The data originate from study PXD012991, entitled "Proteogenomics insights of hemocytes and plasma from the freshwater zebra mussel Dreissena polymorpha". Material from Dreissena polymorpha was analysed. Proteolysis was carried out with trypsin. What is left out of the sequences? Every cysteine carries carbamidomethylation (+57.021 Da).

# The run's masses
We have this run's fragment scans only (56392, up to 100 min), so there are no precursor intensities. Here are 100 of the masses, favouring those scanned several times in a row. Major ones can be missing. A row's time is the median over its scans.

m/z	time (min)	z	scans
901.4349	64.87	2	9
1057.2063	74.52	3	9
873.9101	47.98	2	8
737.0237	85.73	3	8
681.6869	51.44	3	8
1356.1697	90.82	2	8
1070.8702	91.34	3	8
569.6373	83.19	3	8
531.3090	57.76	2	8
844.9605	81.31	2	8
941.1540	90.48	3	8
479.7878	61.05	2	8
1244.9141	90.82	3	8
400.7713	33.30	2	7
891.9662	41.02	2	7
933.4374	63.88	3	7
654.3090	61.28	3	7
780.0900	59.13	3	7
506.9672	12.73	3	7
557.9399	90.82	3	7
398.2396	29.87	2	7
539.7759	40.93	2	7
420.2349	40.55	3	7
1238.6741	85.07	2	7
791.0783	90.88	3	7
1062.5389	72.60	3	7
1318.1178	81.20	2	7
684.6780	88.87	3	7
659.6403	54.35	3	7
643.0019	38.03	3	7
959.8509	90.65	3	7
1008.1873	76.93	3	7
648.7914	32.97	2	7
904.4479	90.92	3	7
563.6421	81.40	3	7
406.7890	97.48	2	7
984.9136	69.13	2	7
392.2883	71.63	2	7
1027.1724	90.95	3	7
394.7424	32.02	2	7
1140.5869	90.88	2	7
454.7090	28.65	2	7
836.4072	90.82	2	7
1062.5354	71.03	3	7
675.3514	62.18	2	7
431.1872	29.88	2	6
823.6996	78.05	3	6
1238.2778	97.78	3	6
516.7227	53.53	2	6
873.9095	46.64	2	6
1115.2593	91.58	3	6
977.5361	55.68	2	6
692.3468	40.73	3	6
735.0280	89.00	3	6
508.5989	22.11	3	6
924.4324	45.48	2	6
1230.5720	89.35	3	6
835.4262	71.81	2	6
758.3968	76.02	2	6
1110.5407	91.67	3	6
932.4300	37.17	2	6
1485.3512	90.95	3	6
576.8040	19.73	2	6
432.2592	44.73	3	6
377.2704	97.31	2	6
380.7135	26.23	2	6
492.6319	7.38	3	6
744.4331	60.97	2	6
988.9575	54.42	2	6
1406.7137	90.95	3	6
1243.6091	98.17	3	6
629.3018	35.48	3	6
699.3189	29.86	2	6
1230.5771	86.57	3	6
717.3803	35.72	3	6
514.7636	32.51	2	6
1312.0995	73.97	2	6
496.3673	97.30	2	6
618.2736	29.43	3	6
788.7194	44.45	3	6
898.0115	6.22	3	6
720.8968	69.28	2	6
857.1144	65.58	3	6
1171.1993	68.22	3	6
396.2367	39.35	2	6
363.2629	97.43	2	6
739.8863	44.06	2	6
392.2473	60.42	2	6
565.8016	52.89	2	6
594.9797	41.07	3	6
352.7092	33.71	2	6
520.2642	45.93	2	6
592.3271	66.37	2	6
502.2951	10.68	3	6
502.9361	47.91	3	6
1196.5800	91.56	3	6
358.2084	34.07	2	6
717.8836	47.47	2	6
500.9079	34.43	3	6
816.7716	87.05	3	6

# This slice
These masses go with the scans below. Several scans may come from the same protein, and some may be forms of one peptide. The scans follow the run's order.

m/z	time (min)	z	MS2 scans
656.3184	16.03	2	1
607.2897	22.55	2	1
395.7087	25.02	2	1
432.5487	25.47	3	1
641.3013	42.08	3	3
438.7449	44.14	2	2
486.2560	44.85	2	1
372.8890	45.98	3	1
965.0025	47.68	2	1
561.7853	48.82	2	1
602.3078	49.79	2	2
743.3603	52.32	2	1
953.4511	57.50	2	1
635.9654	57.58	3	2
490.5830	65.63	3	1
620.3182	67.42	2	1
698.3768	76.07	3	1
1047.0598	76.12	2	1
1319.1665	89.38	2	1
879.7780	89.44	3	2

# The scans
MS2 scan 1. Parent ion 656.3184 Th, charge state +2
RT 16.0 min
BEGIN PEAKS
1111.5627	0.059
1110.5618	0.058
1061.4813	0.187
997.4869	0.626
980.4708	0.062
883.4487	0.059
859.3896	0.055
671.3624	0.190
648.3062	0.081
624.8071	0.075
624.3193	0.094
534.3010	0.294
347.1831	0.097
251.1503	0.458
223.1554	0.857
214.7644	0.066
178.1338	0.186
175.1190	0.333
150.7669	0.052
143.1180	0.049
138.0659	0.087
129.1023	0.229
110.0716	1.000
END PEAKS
Explained peaks:
175.1190 y1
534.3010 y4
671.3624 y5
1061.4813 y8
251.1503 b2
997.4869 y8-CH4SO
1110.5618 y9-CH4SO
347.1831 b3-H2O
223.1554 a2
624.3193 p-CH4SO^2+
110.0716 imm H
1111.5627 y9-CH4SO isotope
Proposed sequence: HINM[Oxidation]EHPYVR (90%)

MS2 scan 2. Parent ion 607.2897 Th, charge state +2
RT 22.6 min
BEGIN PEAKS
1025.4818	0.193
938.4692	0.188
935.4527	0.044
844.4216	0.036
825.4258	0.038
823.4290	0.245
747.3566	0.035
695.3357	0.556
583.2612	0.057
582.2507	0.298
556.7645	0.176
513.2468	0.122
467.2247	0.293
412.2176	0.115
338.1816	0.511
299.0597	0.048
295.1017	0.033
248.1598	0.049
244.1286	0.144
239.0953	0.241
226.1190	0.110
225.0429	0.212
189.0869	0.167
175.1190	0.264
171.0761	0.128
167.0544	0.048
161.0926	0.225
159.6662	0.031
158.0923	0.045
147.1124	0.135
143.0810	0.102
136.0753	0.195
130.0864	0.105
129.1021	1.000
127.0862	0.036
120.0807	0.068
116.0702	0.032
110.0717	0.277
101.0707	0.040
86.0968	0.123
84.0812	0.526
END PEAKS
Explained peaks:
175.1190 y1
338.1816 y2
467.2247 y3
582.2507 y4
695.3357 y5
823.4290 y6
412.2176 y6^2+
1025.4818 y8
513.2468 y8^2+
556.7645 y9^2+
189.0869 b2
747.3566 b7
158.0923 y1-NH3
171.0761 b2-H2O
161.0926 a2
244.1286 int DK
84.0812 imm K-NH3
86.0968 imm L/I
136.0753 imm Y
Proposed sequence: TSSDKLDEYR (99%)

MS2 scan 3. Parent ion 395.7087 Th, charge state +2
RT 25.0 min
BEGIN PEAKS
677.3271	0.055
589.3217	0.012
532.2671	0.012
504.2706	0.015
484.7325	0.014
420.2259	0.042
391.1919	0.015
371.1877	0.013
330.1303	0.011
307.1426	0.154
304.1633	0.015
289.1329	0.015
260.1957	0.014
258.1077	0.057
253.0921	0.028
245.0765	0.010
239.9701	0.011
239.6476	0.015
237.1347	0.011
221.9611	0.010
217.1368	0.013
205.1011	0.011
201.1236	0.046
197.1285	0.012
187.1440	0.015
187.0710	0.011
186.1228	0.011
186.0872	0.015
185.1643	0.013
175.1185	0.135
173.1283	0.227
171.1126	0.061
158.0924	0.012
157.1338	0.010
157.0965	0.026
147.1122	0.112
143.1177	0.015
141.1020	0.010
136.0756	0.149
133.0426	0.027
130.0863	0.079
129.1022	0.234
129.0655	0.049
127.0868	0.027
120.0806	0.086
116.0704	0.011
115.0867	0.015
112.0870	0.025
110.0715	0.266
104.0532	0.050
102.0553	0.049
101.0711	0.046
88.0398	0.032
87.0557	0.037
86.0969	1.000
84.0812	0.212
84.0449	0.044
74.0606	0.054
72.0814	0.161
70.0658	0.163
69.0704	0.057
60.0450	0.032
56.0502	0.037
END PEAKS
Explained peaks:
147.1122 y1
307.1426 y2
420.2259 y3
677.3271 y6
171.1126 b2
371.1877 b4
129.1022 y1-H2O
130.0863 y1-NH3
289.1329 y2-H2O
143.1177 a2
258.1077 int GAE
84.0449 imm E-H2O
84.0812 imm K-NH3
86.0969 imm L/I
102.0553 imm E
133.0426 imm C(cam)
Proposed sequence: IGAEICK (98%)

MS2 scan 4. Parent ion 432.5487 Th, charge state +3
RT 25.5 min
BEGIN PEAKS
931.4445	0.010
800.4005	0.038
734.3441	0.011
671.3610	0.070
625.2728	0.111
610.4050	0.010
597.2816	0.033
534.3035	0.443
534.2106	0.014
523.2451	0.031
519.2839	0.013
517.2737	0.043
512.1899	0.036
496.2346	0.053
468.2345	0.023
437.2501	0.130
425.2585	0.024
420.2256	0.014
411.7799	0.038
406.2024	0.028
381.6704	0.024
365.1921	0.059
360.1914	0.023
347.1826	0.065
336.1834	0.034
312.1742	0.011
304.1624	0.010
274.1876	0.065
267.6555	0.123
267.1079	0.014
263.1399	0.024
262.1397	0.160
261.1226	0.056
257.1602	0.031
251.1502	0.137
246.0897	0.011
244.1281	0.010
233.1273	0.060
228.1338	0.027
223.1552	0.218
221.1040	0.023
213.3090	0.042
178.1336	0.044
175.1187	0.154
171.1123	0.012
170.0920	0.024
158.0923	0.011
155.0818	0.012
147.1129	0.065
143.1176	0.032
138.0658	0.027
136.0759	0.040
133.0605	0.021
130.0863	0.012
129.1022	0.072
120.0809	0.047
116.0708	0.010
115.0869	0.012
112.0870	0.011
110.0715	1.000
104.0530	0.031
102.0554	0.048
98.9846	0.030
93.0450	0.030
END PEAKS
Against scan 1, this peptide measures about 16.00 Da lighter. Shared peaks include scan 1's b2, y1, y4 and y5.
Explained peaks:
175.1187 y1
274.1876 y2
437.2501 y3
534.3035 y4
267.6555 y4^2+
671.3610 y5
336.1834 y5^2+
800.4005 y6
931.4445 y7
523.2451 y8^2+
251.1502 b2
365.1921 b3
496.2346 b4
625.2728 b5
381.6704 b6^2+
158.0923 y1-NH3
257.1602 y2-NH3
420.2256 y3-NH3
517.2737 y4-NH3
347.1826 b3-H2O
223.1552 a2
468.2345 a4
597.2816 a5
228.1338 int IN
233.1273 int PY-CO
246.0897 int NM
261.1226 int PY
263.1399 int YV
267.1079 int EH
360.1914 int PYV
512.1899 int NMEH
102.0554 imm E
104.0530 imm M
110.0715 imm H
112.0870 imm R-NH3
136.0759 imm Y
Proposed sequence: HINMEHPYVR (99%)

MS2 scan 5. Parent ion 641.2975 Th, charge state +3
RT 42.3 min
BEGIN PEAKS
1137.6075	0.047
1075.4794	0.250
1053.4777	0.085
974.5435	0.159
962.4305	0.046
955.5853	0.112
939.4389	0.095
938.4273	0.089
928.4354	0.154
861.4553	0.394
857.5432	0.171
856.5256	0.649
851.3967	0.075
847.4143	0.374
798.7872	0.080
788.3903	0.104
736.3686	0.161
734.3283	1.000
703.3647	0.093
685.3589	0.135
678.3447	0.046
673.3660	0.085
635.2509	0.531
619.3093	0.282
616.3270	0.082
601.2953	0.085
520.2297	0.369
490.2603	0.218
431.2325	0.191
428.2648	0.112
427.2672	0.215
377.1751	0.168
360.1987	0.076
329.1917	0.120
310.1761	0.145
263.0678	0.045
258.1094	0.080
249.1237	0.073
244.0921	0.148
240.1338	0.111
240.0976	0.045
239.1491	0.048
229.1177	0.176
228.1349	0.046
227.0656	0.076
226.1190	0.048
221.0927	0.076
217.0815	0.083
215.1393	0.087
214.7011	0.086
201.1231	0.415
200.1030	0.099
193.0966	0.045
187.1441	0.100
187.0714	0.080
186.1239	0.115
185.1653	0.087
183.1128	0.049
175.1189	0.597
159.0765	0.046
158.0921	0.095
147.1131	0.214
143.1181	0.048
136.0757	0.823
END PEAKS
Explained peaks:
175.1189 y1
377.1751 y3
490.2603 y4
619.3093 y5
734.3283 y6
847.4143 y7
685.3589 b6
928.4354 b8
1075.4794 b9
158.0921 y1-NH3
601.2953 y5-H2O
239.1491 b2-H2O
240.1338 b2-NH3
Proposed sequence: KQELGEQDM[Oxidation]IDELSDR (99%)

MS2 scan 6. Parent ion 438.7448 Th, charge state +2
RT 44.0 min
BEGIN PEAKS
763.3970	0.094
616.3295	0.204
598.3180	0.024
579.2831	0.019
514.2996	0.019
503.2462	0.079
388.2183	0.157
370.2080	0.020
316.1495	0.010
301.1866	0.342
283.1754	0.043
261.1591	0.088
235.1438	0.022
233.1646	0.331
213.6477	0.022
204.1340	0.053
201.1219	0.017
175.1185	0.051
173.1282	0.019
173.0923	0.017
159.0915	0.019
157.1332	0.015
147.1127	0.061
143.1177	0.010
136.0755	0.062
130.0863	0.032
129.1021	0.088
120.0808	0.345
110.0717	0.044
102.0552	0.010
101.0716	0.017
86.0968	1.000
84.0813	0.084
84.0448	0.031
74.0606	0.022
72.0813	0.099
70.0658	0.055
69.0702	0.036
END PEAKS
Explained peaks:
147.1127 y1
204.1340 y2
301.1866 y3
388.2183 y4
503.2462 y5
616.3295 y6
763.3970 y7
261.1591 b2
129.1021 y1-H2O
130.0863 y1-NH3
283.1754 y3-H2O
370.2080 y4-H2O
598.3180 y6-H2O
233.1646 a2
316.1495 int LDS
70.0658 imm P
84.0813 imm K-NH3
86.0968 imm L/I
120.0808 imm F
Proposed sequence: IFLDSPGK (99%)

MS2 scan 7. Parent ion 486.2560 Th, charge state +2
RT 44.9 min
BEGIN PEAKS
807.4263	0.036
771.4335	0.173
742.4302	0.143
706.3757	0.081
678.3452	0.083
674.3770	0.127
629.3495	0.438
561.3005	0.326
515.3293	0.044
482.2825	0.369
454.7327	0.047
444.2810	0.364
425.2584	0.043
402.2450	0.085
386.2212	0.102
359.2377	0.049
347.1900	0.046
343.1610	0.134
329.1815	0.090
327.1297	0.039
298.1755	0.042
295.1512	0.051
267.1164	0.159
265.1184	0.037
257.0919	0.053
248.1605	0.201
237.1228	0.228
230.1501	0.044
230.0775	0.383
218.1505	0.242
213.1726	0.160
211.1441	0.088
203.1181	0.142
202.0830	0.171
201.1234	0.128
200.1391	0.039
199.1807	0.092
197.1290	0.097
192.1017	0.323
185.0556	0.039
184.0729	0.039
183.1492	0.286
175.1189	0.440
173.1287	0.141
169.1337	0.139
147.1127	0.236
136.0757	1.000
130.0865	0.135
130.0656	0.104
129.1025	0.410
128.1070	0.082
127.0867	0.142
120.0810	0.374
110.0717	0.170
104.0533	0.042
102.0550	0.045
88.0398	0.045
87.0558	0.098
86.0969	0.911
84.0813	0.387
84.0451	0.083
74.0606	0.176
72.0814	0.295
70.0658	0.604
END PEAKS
Explained peaks:
175.1189 y1
425.2584 y3
482.2825 y4
629.3495 y5
742.4302 y6
230.0775 b2
343.1610 b3
295.1512 y2-NH3
87.0558 a1
202.0830 a2
86.0969 imm L/I
88.0398 imm D
110.0717 imm H
120.0810 imm F
Proposed sequence: NDLFGLHR (99%)

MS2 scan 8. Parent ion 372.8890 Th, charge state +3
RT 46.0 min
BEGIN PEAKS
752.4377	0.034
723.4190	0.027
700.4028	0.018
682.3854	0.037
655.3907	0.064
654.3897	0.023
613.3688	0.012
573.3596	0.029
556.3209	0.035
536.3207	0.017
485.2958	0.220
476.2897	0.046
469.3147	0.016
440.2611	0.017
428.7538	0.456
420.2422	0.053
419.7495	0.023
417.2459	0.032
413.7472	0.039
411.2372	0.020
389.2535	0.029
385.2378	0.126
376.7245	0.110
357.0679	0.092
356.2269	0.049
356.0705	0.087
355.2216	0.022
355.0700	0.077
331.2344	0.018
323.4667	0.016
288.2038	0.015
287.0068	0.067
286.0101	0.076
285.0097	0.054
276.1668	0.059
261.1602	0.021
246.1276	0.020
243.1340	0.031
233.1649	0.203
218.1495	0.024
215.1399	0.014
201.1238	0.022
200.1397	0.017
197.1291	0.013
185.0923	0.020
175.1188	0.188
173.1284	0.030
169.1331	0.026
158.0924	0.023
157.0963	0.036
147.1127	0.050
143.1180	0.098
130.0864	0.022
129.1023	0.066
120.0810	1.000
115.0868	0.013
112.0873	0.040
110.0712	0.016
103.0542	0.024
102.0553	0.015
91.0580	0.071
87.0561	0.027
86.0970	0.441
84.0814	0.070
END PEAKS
Explained peaks:
175.1188 y1
417.2459 y3
385.2378 y6^2+
428.7538 y7^2+
485.2958 y8^2+
261.1602 b2
158.0924 y1-NH3
556.3209 y4-NH3
655.3907 y5-NH3
752.4377 y6-NH3
376.7245 y6-NH3^2+
419.7495 y7-H2O^2+
420.2422 y7-NH3^2+
476.2897 y8-H2O^2+
233.1649 a2
157.0963 int SP-CO
169.1331 int PV-CO
173.1284 int LS-CO
185.0923 int SP
197.1291 int PV
201.1238 int LS
215.1399 int LE-CO
243.1340 int LE
440.2611 int SPVR
86.0970 imm L/I
102.0553 imm E
112.0873 imm R-NH3
120.0810 imm F
Proposed sequence: FLSPVRLER (99%)
Probable second peptide in the scan: KGVAINFITR, charge 3, m/z 373.56; its peaks: y2 276.1668, b4 356.2269, y3 389.2535, b5 469.3147, y4 536.3207

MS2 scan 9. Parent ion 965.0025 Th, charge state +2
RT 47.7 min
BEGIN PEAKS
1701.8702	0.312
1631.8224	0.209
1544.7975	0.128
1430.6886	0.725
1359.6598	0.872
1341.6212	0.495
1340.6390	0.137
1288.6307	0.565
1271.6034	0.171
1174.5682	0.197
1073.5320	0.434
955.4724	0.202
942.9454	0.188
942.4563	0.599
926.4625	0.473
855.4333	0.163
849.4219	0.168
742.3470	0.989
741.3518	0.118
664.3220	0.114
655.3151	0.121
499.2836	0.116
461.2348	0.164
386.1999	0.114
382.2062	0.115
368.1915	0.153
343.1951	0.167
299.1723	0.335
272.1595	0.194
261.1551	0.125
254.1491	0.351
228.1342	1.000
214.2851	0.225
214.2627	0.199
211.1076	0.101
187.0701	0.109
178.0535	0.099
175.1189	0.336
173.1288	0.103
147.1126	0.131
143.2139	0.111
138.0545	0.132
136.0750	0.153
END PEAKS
Explained peaks:
147.1126 y1
261.1551 y2
461.2348 y4
655.3151 y6
742.3470 y7
855.4333 y8
926.4625 y9
1073.5320 y10
1174.5682 y11
1288.6307 y12
1359.6598 y13
1430.6886 y14
1701.8702 y17
228.1342 b2
299.1723 b3
386.1999 b4
499.2836 b5
1271.6034 y12-NH3
211.1076 b2-NH3
368.1915 b4-H2O
254.1491 int ASL-H2O
272.1595 int ASL
343.1951 int ASLA
Proposed sequence: VQASLAANTFAISGHAENK (90%)

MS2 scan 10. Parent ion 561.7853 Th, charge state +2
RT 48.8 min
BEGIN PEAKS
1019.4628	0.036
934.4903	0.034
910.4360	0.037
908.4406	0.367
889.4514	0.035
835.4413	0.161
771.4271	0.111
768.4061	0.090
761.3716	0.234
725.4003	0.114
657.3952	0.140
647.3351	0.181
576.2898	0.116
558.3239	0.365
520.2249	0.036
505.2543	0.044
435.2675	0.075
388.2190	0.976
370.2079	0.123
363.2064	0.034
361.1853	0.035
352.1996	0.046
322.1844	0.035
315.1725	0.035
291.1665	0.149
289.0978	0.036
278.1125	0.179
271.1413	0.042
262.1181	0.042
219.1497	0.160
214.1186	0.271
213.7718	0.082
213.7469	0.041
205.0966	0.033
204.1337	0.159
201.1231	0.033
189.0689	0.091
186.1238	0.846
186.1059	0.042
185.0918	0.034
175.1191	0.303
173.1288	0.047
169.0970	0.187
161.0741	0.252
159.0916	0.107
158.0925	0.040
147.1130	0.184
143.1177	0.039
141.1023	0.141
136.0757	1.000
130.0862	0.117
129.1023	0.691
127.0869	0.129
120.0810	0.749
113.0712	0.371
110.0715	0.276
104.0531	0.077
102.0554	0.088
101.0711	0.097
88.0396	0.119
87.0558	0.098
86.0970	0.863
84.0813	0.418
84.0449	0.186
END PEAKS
Explained peaks:
147.1130 y1
204.1337 y2
291.1665 y3
388.2190 y4
558.3239 y6
657.3952 y7
771.4271 y8
934.4903 y9
189.0689 b2
129.1023 y1-H2O
130.0862 y1-NH3
186.1238 y2-H2O
370.2079 y4-H2O
161.0741 a2
271.1413 int NVG
84.0813 imm K-NH3
86.0970 imm L/I
87.0558 imm N
104.0531 imm M
136.0757 imm Y
Proposed sequence: GMYNVGLPSGK (99%)

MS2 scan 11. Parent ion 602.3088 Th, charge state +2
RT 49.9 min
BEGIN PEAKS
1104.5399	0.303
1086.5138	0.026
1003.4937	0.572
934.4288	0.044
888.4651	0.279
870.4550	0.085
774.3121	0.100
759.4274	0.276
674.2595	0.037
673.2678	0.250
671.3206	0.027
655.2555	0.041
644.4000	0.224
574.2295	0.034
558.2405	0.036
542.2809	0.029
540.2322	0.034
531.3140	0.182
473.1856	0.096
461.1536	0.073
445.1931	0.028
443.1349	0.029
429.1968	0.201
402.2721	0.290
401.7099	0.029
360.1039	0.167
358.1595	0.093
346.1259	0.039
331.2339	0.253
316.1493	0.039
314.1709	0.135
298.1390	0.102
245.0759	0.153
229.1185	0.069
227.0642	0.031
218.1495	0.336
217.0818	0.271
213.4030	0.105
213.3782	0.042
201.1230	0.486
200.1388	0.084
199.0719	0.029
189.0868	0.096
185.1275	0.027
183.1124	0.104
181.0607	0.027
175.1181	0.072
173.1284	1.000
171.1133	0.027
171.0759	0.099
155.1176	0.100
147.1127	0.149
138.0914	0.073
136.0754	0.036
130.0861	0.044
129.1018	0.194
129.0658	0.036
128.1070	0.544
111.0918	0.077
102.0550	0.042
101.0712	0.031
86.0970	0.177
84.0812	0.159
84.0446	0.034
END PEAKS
Explained peaks:
147.1127 y1
218.1495 y2
331.2339 y3
402.2721 y4
531.3140 y5
644.4000 y6
759.4274 y7
888.4651 y8
1003.4937 y9
1104.5399 y10
201.1230 b2
316.1493 b3
445.1931 b4
129.1018 y1-H2O
130.0861 y1-NH3
200.1388 y2-H2O
870.4550 y8-H2O
183.1124 b2-H2O
298.1390 b3-H2O
173.1284 a2
185.1275 int AI
189.0868 int TD-CO
199.0719 int TD-H2O
217.0818 int TD
227.0642 int DE-H2O
229.1185 int DL
245.0759 int DE
314.1709 int LEA
346.1259 int TDE
358.1595 int EDL
360.1039 int DED
429.1968 int DLEA
461.1536 int TDED
473.1856 int DEDL
84.0446 imm E-H2O
84.0812 imm K-NH3
86.0970 imm L/I
102.0550 imm E
Proposed sequence: VTDEDLEAIAK (99%)

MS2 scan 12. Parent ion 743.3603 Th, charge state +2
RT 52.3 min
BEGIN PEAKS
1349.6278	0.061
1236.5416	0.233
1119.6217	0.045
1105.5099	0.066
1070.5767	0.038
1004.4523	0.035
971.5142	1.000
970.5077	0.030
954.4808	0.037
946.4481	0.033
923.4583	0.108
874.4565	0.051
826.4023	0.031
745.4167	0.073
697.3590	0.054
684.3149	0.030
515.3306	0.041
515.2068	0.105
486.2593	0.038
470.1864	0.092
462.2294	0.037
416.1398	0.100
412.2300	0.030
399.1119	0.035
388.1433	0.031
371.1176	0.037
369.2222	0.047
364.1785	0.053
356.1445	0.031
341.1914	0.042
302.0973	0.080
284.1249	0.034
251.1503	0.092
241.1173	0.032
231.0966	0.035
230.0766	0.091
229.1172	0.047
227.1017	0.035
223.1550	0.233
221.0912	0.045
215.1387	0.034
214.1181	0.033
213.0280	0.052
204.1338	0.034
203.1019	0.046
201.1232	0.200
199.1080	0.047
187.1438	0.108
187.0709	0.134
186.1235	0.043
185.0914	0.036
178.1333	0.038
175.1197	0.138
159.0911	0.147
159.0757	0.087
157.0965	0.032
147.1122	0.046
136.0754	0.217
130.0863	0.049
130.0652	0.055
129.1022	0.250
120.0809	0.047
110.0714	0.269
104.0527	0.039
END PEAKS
Explained peaks:
175.1197 y1
515.3306 y4
745.4167 y6
874.4565 y7
971.5142 y8
486.2593 y8^2+
1070.5767 y9
187.0709 b2
302.0973 b3
416.1398 b4
515.2068 b5
954.4808 y8-NH3
399.1119 b4-NH3
159.0757 a2
388.1433 a4
684.3149 int PETENI
Proposed sequence: DADNVPETENIIR (99%)

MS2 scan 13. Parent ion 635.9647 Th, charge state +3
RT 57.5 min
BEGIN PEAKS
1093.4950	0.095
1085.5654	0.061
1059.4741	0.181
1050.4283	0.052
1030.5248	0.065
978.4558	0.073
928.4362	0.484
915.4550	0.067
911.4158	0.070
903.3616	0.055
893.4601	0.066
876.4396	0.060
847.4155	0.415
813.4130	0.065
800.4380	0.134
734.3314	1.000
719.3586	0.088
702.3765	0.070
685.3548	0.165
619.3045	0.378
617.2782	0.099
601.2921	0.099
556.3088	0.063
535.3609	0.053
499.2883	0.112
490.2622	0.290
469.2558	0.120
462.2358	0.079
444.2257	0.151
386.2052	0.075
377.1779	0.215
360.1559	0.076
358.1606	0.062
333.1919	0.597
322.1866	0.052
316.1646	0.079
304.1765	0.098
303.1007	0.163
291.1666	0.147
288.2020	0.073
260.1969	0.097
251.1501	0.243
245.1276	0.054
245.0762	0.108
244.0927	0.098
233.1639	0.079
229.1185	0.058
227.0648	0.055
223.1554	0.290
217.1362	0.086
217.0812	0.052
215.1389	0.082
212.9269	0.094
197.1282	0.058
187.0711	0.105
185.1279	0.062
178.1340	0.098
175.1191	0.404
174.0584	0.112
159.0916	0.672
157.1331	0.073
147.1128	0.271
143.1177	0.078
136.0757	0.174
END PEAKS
Against scan 5, this peptide measures about 16.00 Da lighter. Recurring here: that scan's b6, b8, y1, y3, y4, y5, y6 and y7. Moved by the same mass: scan 5's b9 to 1059.4741.
Explained peaks:
175.1191 y1
377.1779 y3
490.2622 y4
619.3045 y5
734.3314 y6
847.4155 y7
978.4558 y8
386.2052 b3
499.2883 b4
556.3088 b5
685.3548 b6
813.4130 b7
928.4362 b8
1059.4741 b9
601.2921 y5-H2O
911.4158 b8-NH3
187.0711 int GE
217.0812 int DE-CO
227.0648 int DE-H2O
229.1185 int ID
244.0927 int QD
245.0762 int DE
358.1606 int IDE
360.1559 int DMI
Proposed sequence: KQELGEQDMIDELSDR (99%)

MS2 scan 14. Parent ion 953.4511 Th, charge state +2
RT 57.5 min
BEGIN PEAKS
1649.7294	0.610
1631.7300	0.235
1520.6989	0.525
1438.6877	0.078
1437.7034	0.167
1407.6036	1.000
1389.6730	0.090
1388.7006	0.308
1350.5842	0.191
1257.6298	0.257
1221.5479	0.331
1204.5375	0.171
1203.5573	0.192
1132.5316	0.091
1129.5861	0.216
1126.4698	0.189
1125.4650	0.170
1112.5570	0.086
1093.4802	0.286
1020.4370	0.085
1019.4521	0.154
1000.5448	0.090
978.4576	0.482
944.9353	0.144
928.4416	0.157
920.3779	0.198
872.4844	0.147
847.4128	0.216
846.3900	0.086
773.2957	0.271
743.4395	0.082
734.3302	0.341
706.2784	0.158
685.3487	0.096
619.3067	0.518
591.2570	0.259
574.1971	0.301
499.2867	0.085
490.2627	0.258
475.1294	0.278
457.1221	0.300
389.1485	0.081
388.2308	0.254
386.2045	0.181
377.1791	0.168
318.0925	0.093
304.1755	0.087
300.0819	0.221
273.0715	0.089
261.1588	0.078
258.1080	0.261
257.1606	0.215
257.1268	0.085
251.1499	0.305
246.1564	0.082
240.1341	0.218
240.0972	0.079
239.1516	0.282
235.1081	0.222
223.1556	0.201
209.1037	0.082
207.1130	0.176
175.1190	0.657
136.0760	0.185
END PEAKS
The same neutral mass as scan 13, in a different charge state and at about the same time. Recurring here: that scan's b8, y1, y3, y4, y5, y6, y7 and y8.
Explained peaks:
175.1190 y1
377.1791 y3
490.2627 y4
619.3067 y5
734.3302 y6
847.4128 y7
978.4576 y8
1093.4802 y9
1221.5479 y10
1350.5842 y11
1407.6036 y12
1520.6989 y13
1649.7294 y14
257.1606 b2
386.2045 b3
499.2867 b4
685.3487 b6
928.4416 b8
1631.7300 y14-H2O
239.1516 b2-H2O
240.1341 b2-NH3
944.9353 p-NH3^2+
240.0972 int QE-H2O
258.1080 int QE
Proposed sequence: KQELGEQDMIDELSDR (99%)
Probable second peptide in the scan: MEQQMQEQEELIAAAR, charge 2, m/z 952.95; its peaks: y2 246.1564, y4 388.2308, b3 389.1485, y7 743.4395, y8 872.4844, y9 1000.5448, y10 1129.5861

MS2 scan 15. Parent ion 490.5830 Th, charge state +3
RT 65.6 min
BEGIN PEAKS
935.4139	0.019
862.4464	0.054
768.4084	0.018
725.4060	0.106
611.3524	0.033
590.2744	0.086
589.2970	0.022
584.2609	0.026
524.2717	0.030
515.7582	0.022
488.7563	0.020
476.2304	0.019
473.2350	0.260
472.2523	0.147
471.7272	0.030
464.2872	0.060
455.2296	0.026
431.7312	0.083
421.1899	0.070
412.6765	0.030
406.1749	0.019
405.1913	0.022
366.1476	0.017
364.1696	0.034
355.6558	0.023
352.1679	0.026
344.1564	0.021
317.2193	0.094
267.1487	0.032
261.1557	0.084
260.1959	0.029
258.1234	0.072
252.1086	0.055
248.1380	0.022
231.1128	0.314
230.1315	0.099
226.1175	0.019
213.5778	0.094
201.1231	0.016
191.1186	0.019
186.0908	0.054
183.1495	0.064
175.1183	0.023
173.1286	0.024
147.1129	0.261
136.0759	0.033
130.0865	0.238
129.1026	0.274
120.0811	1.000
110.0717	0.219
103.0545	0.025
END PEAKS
Explained peaks:
147.1129 y1
260.1959 y2
317.2193 y3
464.2872 y4
611.3524 y5
725.4060 y6
862.4464 y7
431.7312 y7^2+
488.7563 y8^2+
524.2717 y9^2+
129.1026 y1-H2O
130.0865 y1-NH3
515.7582 y9-NH3^2+
589.2970 y10-NH3^2+
258.1234 b2-H2O
405.1913 b3-H2O
406.1749 b3-NH3
476.2304 b4-H2O
590.2744 b5-H2O
364.1696 b6-H2O^2+
421.1899 b7-H2O^2+
248.1380 a2
252.1086 int NH
352.1679 int FFG
110.0717 imm H
120.0811 imm F
Proposed sequence: QFFANHNFFGLK (99%)

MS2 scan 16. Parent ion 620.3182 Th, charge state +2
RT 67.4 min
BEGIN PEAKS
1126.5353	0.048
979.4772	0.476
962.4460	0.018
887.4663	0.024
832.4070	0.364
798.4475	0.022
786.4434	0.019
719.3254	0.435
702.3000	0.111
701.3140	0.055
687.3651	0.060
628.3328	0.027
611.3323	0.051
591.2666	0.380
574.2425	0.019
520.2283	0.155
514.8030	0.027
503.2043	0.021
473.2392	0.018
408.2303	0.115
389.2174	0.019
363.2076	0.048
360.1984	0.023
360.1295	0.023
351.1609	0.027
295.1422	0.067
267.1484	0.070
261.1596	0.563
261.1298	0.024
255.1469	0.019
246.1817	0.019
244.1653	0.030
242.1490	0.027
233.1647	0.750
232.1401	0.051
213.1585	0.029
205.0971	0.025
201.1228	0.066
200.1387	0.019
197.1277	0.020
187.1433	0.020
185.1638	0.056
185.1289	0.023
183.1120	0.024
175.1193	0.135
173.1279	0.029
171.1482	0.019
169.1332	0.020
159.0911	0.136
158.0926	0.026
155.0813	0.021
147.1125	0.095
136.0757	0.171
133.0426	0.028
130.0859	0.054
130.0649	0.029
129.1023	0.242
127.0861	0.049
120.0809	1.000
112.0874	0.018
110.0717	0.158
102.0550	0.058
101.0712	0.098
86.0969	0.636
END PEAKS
Explained peaks:
175.1193 y1
232.1401 y2
360.1984 y3
520.2283 y4
591.2666 y5
719.3254 y6
832.4070 y7
979.4772 y8
1126.5353 y9
261.1596 b2
408.2303 b3
158.0926 y1-NH3
503.2043 y4-NH3
574.2425 y5-NH3
702.3000 y6-NH3
962.4460 y8-NH3
233.1647 a2
242.1490 int LQ
267.1484 int FF-CO
295.1422 int FF
389.2174 int FLQ
86.0969 imm L/I
101.0712 imm Q
112.0874 imm R-NH3
120.0809 imm F
133.0426 imm C(cam)
Proposed sequence: LFFLQACQGR (99%)

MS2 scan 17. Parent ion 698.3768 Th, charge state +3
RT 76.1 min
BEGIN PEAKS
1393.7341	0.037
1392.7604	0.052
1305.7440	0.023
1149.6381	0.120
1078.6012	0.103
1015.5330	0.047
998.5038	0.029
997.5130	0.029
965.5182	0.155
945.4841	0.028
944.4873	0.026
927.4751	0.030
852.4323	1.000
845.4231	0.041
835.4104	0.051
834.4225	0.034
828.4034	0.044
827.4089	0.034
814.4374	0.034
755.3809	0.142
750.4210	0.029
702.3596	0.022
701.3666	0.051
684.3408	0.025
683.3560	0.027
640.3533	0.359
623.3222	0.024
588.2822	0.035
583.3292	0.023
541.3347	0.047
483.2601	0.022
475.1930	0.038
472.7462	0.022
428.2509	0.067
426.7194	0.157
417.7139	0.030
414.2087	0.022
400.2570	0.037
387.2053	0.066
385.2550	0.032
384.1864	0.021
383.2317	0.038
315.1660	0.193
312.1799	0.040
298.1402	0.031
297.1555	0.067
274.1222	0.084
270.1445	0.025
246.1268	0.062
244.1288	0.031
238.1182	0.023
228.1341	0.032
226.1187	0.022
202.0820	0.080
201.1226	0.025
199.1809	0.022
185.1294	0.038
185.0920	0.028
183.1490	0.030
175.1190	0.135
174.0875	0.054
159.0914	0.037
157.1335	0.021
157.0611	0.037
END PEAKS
Explained peaks:
175.1190 y1
312.1799 y2
583.3292 y5
640.3533 y6
755.3809 y7
852.4323 y8
426.7194 y8^2+
965.5182 y9
483.2601 y9^2+
1078.6012 y10
1149.6381 y11
1392.7604 y14
202.0820 b2
315.1660 b3
475.1930 b4
588.2822 b5
701.3666 b6
845.4231 b8
944.4873 b9
1015.5330 b10
623.3222 y6-NH3
834.4225 y8-H2O
835.4104 y8-NH3
417.7139 y8-H2O^2+
297.1555 b3-H2O
298.1402 b3-NH3
683.3560 b6-H2O
684.3408 b6-NH3
827.4089 b8-H2O
997.5130 b10-H2O
998.5038 b10-NH3
174.0875 a2
157.1335 int AL-CO
185.1294 int AL
201.1226 int SL
226.1187 int SGV-H2O
228.1341 int GVA
244.1288 int SGV
246.1268 int LC-CO
274.1222 int LC
387.2053 int LCL
945.4841 b9 isotope
Proposed sequence: NSLCLISGVALLPDGGTIHR (99%)

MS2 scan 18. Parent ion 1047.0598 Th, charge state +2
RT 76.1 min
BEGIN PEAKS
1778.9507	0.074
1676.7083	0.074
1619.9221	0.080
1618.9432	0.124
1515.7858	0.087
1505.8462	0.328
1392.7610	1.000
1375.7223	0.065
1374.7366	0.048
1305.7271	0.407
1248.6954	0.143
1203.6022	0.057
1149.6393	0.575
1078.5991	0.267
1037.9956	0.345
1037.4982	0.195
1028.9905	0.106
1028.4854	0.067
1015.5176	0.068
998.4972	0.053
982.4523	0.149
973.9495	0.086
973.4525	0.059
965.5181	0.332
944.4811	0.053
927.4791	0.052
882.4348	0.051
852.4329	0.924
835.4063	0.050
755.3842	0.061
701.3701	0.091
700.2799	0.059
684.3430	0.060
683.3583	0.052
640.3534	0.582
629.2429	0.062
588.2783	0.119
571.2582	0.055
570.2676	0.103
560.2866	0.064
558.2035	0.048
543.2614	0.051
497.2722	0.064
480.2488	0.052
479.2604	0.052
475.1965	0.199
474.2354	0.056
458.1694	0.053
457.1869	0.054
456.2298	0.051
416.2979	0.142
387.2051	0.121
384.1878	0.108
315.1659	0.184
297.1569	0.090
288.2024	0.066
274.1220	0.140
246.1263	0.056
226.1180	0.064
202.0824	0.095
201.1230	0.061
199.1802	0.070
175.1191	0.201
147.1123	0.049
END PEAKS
Same neutral mass as scan 17, in a different charge state and at about the same time. Recurring here: that scan's y1, y6, y7, y8, y9, y10, y11 and y14.
Explained peaks:
175.1191 y1
640.3534 y6
755.3842 y7
852.4329 y8
965.5181 y9
1078.5991 y10
1149.6393 y11
1248.6954 y12
1305.7271 y13
1392.7610 y14
1505.8462 y15
1618.9432 y16
1778.9507 y17
202.0824 b2
315.1659 b3
475.1965 b4
588.2783 b5
701.3701 b6
944.4811 b9
1015.5176 b10
835.4063 y8-NH3
1374.7366 y14-H2O
1375.7223 y14-NH3
297.1569 b3-H2O
457.1869 b4-H2O
458.1694 b4-NH3
570.2676 b5-H2O
571.2582 b5-NH3
683.3583 b6-H2O
684.3430 b6-NH3
998.4972 b10-NH3
560.2866 a5
201.1230 int SL
246.1263 int LC-CO
274.1220 int LC
387.2051 int LCL
474.2354 int SLCL
Proposed sequence: NSLCLISGVALLPDGGTIHR (99%)

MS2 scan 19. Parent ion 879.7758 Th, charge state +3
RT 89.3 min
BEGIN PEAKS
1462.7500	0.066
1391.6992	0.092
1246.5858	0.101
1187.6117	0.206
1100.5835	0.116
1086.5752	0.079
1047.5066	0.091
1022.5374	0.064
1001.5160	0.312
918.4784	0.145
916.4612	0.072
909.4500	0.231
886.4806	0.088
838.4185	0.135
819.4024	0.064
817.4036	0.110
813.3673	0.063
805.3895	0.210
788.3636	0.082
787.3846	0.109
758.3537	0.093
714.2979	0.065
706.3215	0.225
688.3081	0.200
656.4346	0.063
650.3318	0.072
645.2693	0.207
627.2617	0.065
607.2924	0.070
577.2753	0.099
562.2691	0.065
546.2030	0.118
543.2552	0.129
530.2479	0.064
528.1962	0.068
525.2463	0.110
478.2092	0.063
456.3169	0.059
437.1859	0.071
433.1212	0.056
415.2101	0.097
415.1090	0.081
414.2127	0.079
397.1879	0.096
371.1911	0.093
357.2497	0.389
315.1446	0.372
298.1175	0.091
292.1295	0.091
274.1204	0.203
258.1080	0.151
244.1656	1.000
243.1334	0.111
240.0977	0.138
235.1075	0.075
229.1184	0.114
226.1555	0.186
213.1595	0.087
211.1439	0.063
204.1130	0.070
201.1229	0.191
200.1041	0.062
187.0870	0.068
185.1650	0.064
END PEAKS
Explained peaks:
244.1656 y2
357.2497 y3
456.3169 y4
656.4346 y6
886.4806 y8
1001.5160 y9
1100.5835 y10
1187.6117 y11
1391.6992 y13
1462.7500 y14
229.1184 b2
543.2552 b4
706.3215 b5
805.3895 b6
918.4784 b7
1047.5066 b8
226.1555 y2-H2O
397.1879 b3-H2O
525.2463 b4-H2O
688.3081 b5-H2O
787.3846 b6-H2O
788.3636 b6-NH3
201.1229 a2
185.1650 int VL-CO
200.1041 int QA
211.1439 int IP
213.1595 int VL
235.1075 int FS
240.0977 int EQ-H2O
243.1334 int LE
258.1080 int EQ
292.1295 int QY
315.1446 int WQ
371.1911 int LEQ
414.2127 int VWQ
433.1212 int DDDS
478.2092 int WQY
577.2753 int VWQY
Proposed sequence: EVWQYVLEQAGFSVDDDSLVIPK (99%)

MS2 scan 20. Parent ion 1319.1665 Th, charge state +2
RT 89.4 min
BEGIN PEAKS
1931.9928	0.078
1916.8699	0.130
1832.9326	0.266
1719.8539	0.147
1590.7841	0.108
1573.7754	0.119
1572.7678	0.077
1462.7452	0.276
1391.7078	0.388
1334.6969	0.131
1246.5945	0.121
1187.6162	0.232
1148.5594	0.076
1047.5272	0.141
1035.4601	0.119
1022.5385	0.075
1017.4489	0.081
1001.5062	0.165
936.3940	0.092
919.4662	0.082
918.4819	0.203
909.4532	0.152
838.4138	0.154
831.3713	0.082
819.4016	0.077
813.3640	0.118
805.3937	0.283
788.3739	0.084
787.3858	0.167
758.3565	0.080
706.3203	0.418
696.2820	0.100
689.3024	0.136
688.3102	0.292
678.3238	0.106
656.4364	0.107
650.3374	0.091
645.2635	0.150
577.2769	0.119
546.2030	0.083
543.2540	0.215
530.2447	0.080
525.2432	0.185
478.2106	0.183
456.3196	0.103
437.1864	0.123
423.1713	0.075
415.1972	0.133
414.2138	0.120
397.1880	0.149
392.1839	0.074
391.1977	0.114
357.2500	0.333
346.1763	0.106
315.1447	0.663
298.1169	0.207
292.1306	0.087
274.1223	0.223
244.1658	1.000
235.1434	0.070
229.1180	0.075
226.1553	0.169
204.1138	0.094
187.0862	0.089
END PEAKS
The same neutral mass as scan 19, in a different charge state and at about the same time. Recurring here: scan 19's y2, y3, y4, y6, y9, y11, y13 and y14.
Explained peaks:
244.1658 y2
357.2500 y3
456.3196 y4
656.4364 y6
1001.5062 y9
1187.6162 y11
1334.6969 y12
1391.7078 y13
1462.7452 y14
1590.7841 y15
1719.8539 y16
1832.9326 y17
1931.9928 y18
229.1180 b2
415.1972 b3
543.2540 b4
706.3203 b5
805.3937 b6
918.4819 b7
1047.5272 b8
1246.5945 b10
226.1553 y2-H2O
1572.7678 y15-H2O
1573.7754 y15-NH3
397.1880 b3-H2O
525.2432 b4-H2O
688.3102 b5-H2O
689.3024 b5-NH3
787.3858 b6-H2O
788.3739 b6-NH3
678.3238 a5
292.1306 int QY
315.1447 int WQ
391.1977 int QYV
414.2138 int VWQ
478.2106 int WQY
577.2769 int VWQY
Proposed sequence: EVWQYVLEQAGFSVDDDSLVIPK (90%)

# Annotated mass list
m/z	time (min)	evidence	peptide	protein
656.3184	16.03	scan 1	HINM[Oxidation]EHPYVR	Caspase-8 (A0A9D4DGD4)
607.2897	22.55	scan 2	TSSDKLDEYR	UDP-N-acetylglucosamine diphosphorylase (A0A9D4N328)
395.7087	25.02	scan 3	IGAEICK	Caspase-8 (A0A9D4DGD4)
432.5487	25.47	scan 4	HINMEHPYVR	Caspase-8 (A0A9D4DGD4)
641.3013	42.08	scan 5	KQELGEQDM[Oxidation]IDELSDR	Caspase-8 (A0A9D4DGD4)
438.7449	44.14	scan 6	IFLDSPGK	UDP-N-acetylglucosamine diphosphorylase (A0A9D4N328)
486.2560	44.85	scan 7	NDLFGLHR	UDP-N-acetylglucosamine diphosphorylase (A0A9D4N328)
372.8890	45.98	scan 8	FLSPVRLER	UDP-N-acetylglucosamine diphosphorylase (A0A9D4N328)
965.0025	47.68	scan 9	VQASLAANTFAISGHAENK	Transcription factor BTF3 (A0A9D3Y508)
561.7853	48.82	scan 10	GMYNVGLPSGK	UDP-N-acetylglucosamine diphosphorylase (A0A9D4N328)
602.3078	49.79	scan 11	VTDEDLEAIAK	Caspase-8 (A0A9D4DGD4)
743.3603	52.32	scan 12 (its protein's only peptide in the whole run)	DADNVPETENIIR	Nuclear pore complex protein Nup98-Nup96 (A0A9D4KNB4) (rests on one peptide)
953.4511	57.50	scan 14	KQELGEQDMIDELSDR	Caspase-8 (A0A9D4DGD4)
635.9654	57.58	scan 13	KQELGEQDMIDELSDR	Caspase-8 (A0A9D4DGD4)
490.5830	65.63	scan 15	QFFANHNFFGLK	UDP-N-acetylglucosamine diphosphorylase (A0A9D4N328)
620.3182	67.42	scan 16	LFFLQACQGR	Caspase-8 (A0A9D4DGD4)
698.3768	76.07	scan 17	NSLCLISGVALLPDGGTIHR	Caspase-8 (A0A9D4DGD4)
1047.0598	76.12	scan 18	NSLCLISGVALLPDGGTIHR	Caspase-8 (A0A9D4DGD4)
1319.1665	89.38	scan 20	EVWQYVLEQAGFSVDDDSLVIPK	Caspase-8 (A0A9D4DGD4)
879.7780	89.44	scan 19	EVWQYVLEQAGFSVDDDSLVIPK	Caspase-8 (A0A9D4DGD4)

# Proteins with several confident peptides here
- Scans 1, 3, 4, 5, 11, 13, 14, 16, 17, 18, 19 and 20: 7 peptides of Caspase-8 (DPMN_182807, A0A9D4DGD4). These scans cover residues 167-176, 414-420, 444-469, 477-507 and 653-675 of its 780 residues.
- Scans 2, 6, 7, 8, 10 and 15: 6 peptides of UDP-N-acetylglucosamine diphosphorylase (DPMN_012763, A0A9D4N328). These scans cover residues 111-120, 152-162, 205-216, 237-244, 452-459 and 527-535 of its 548 residues.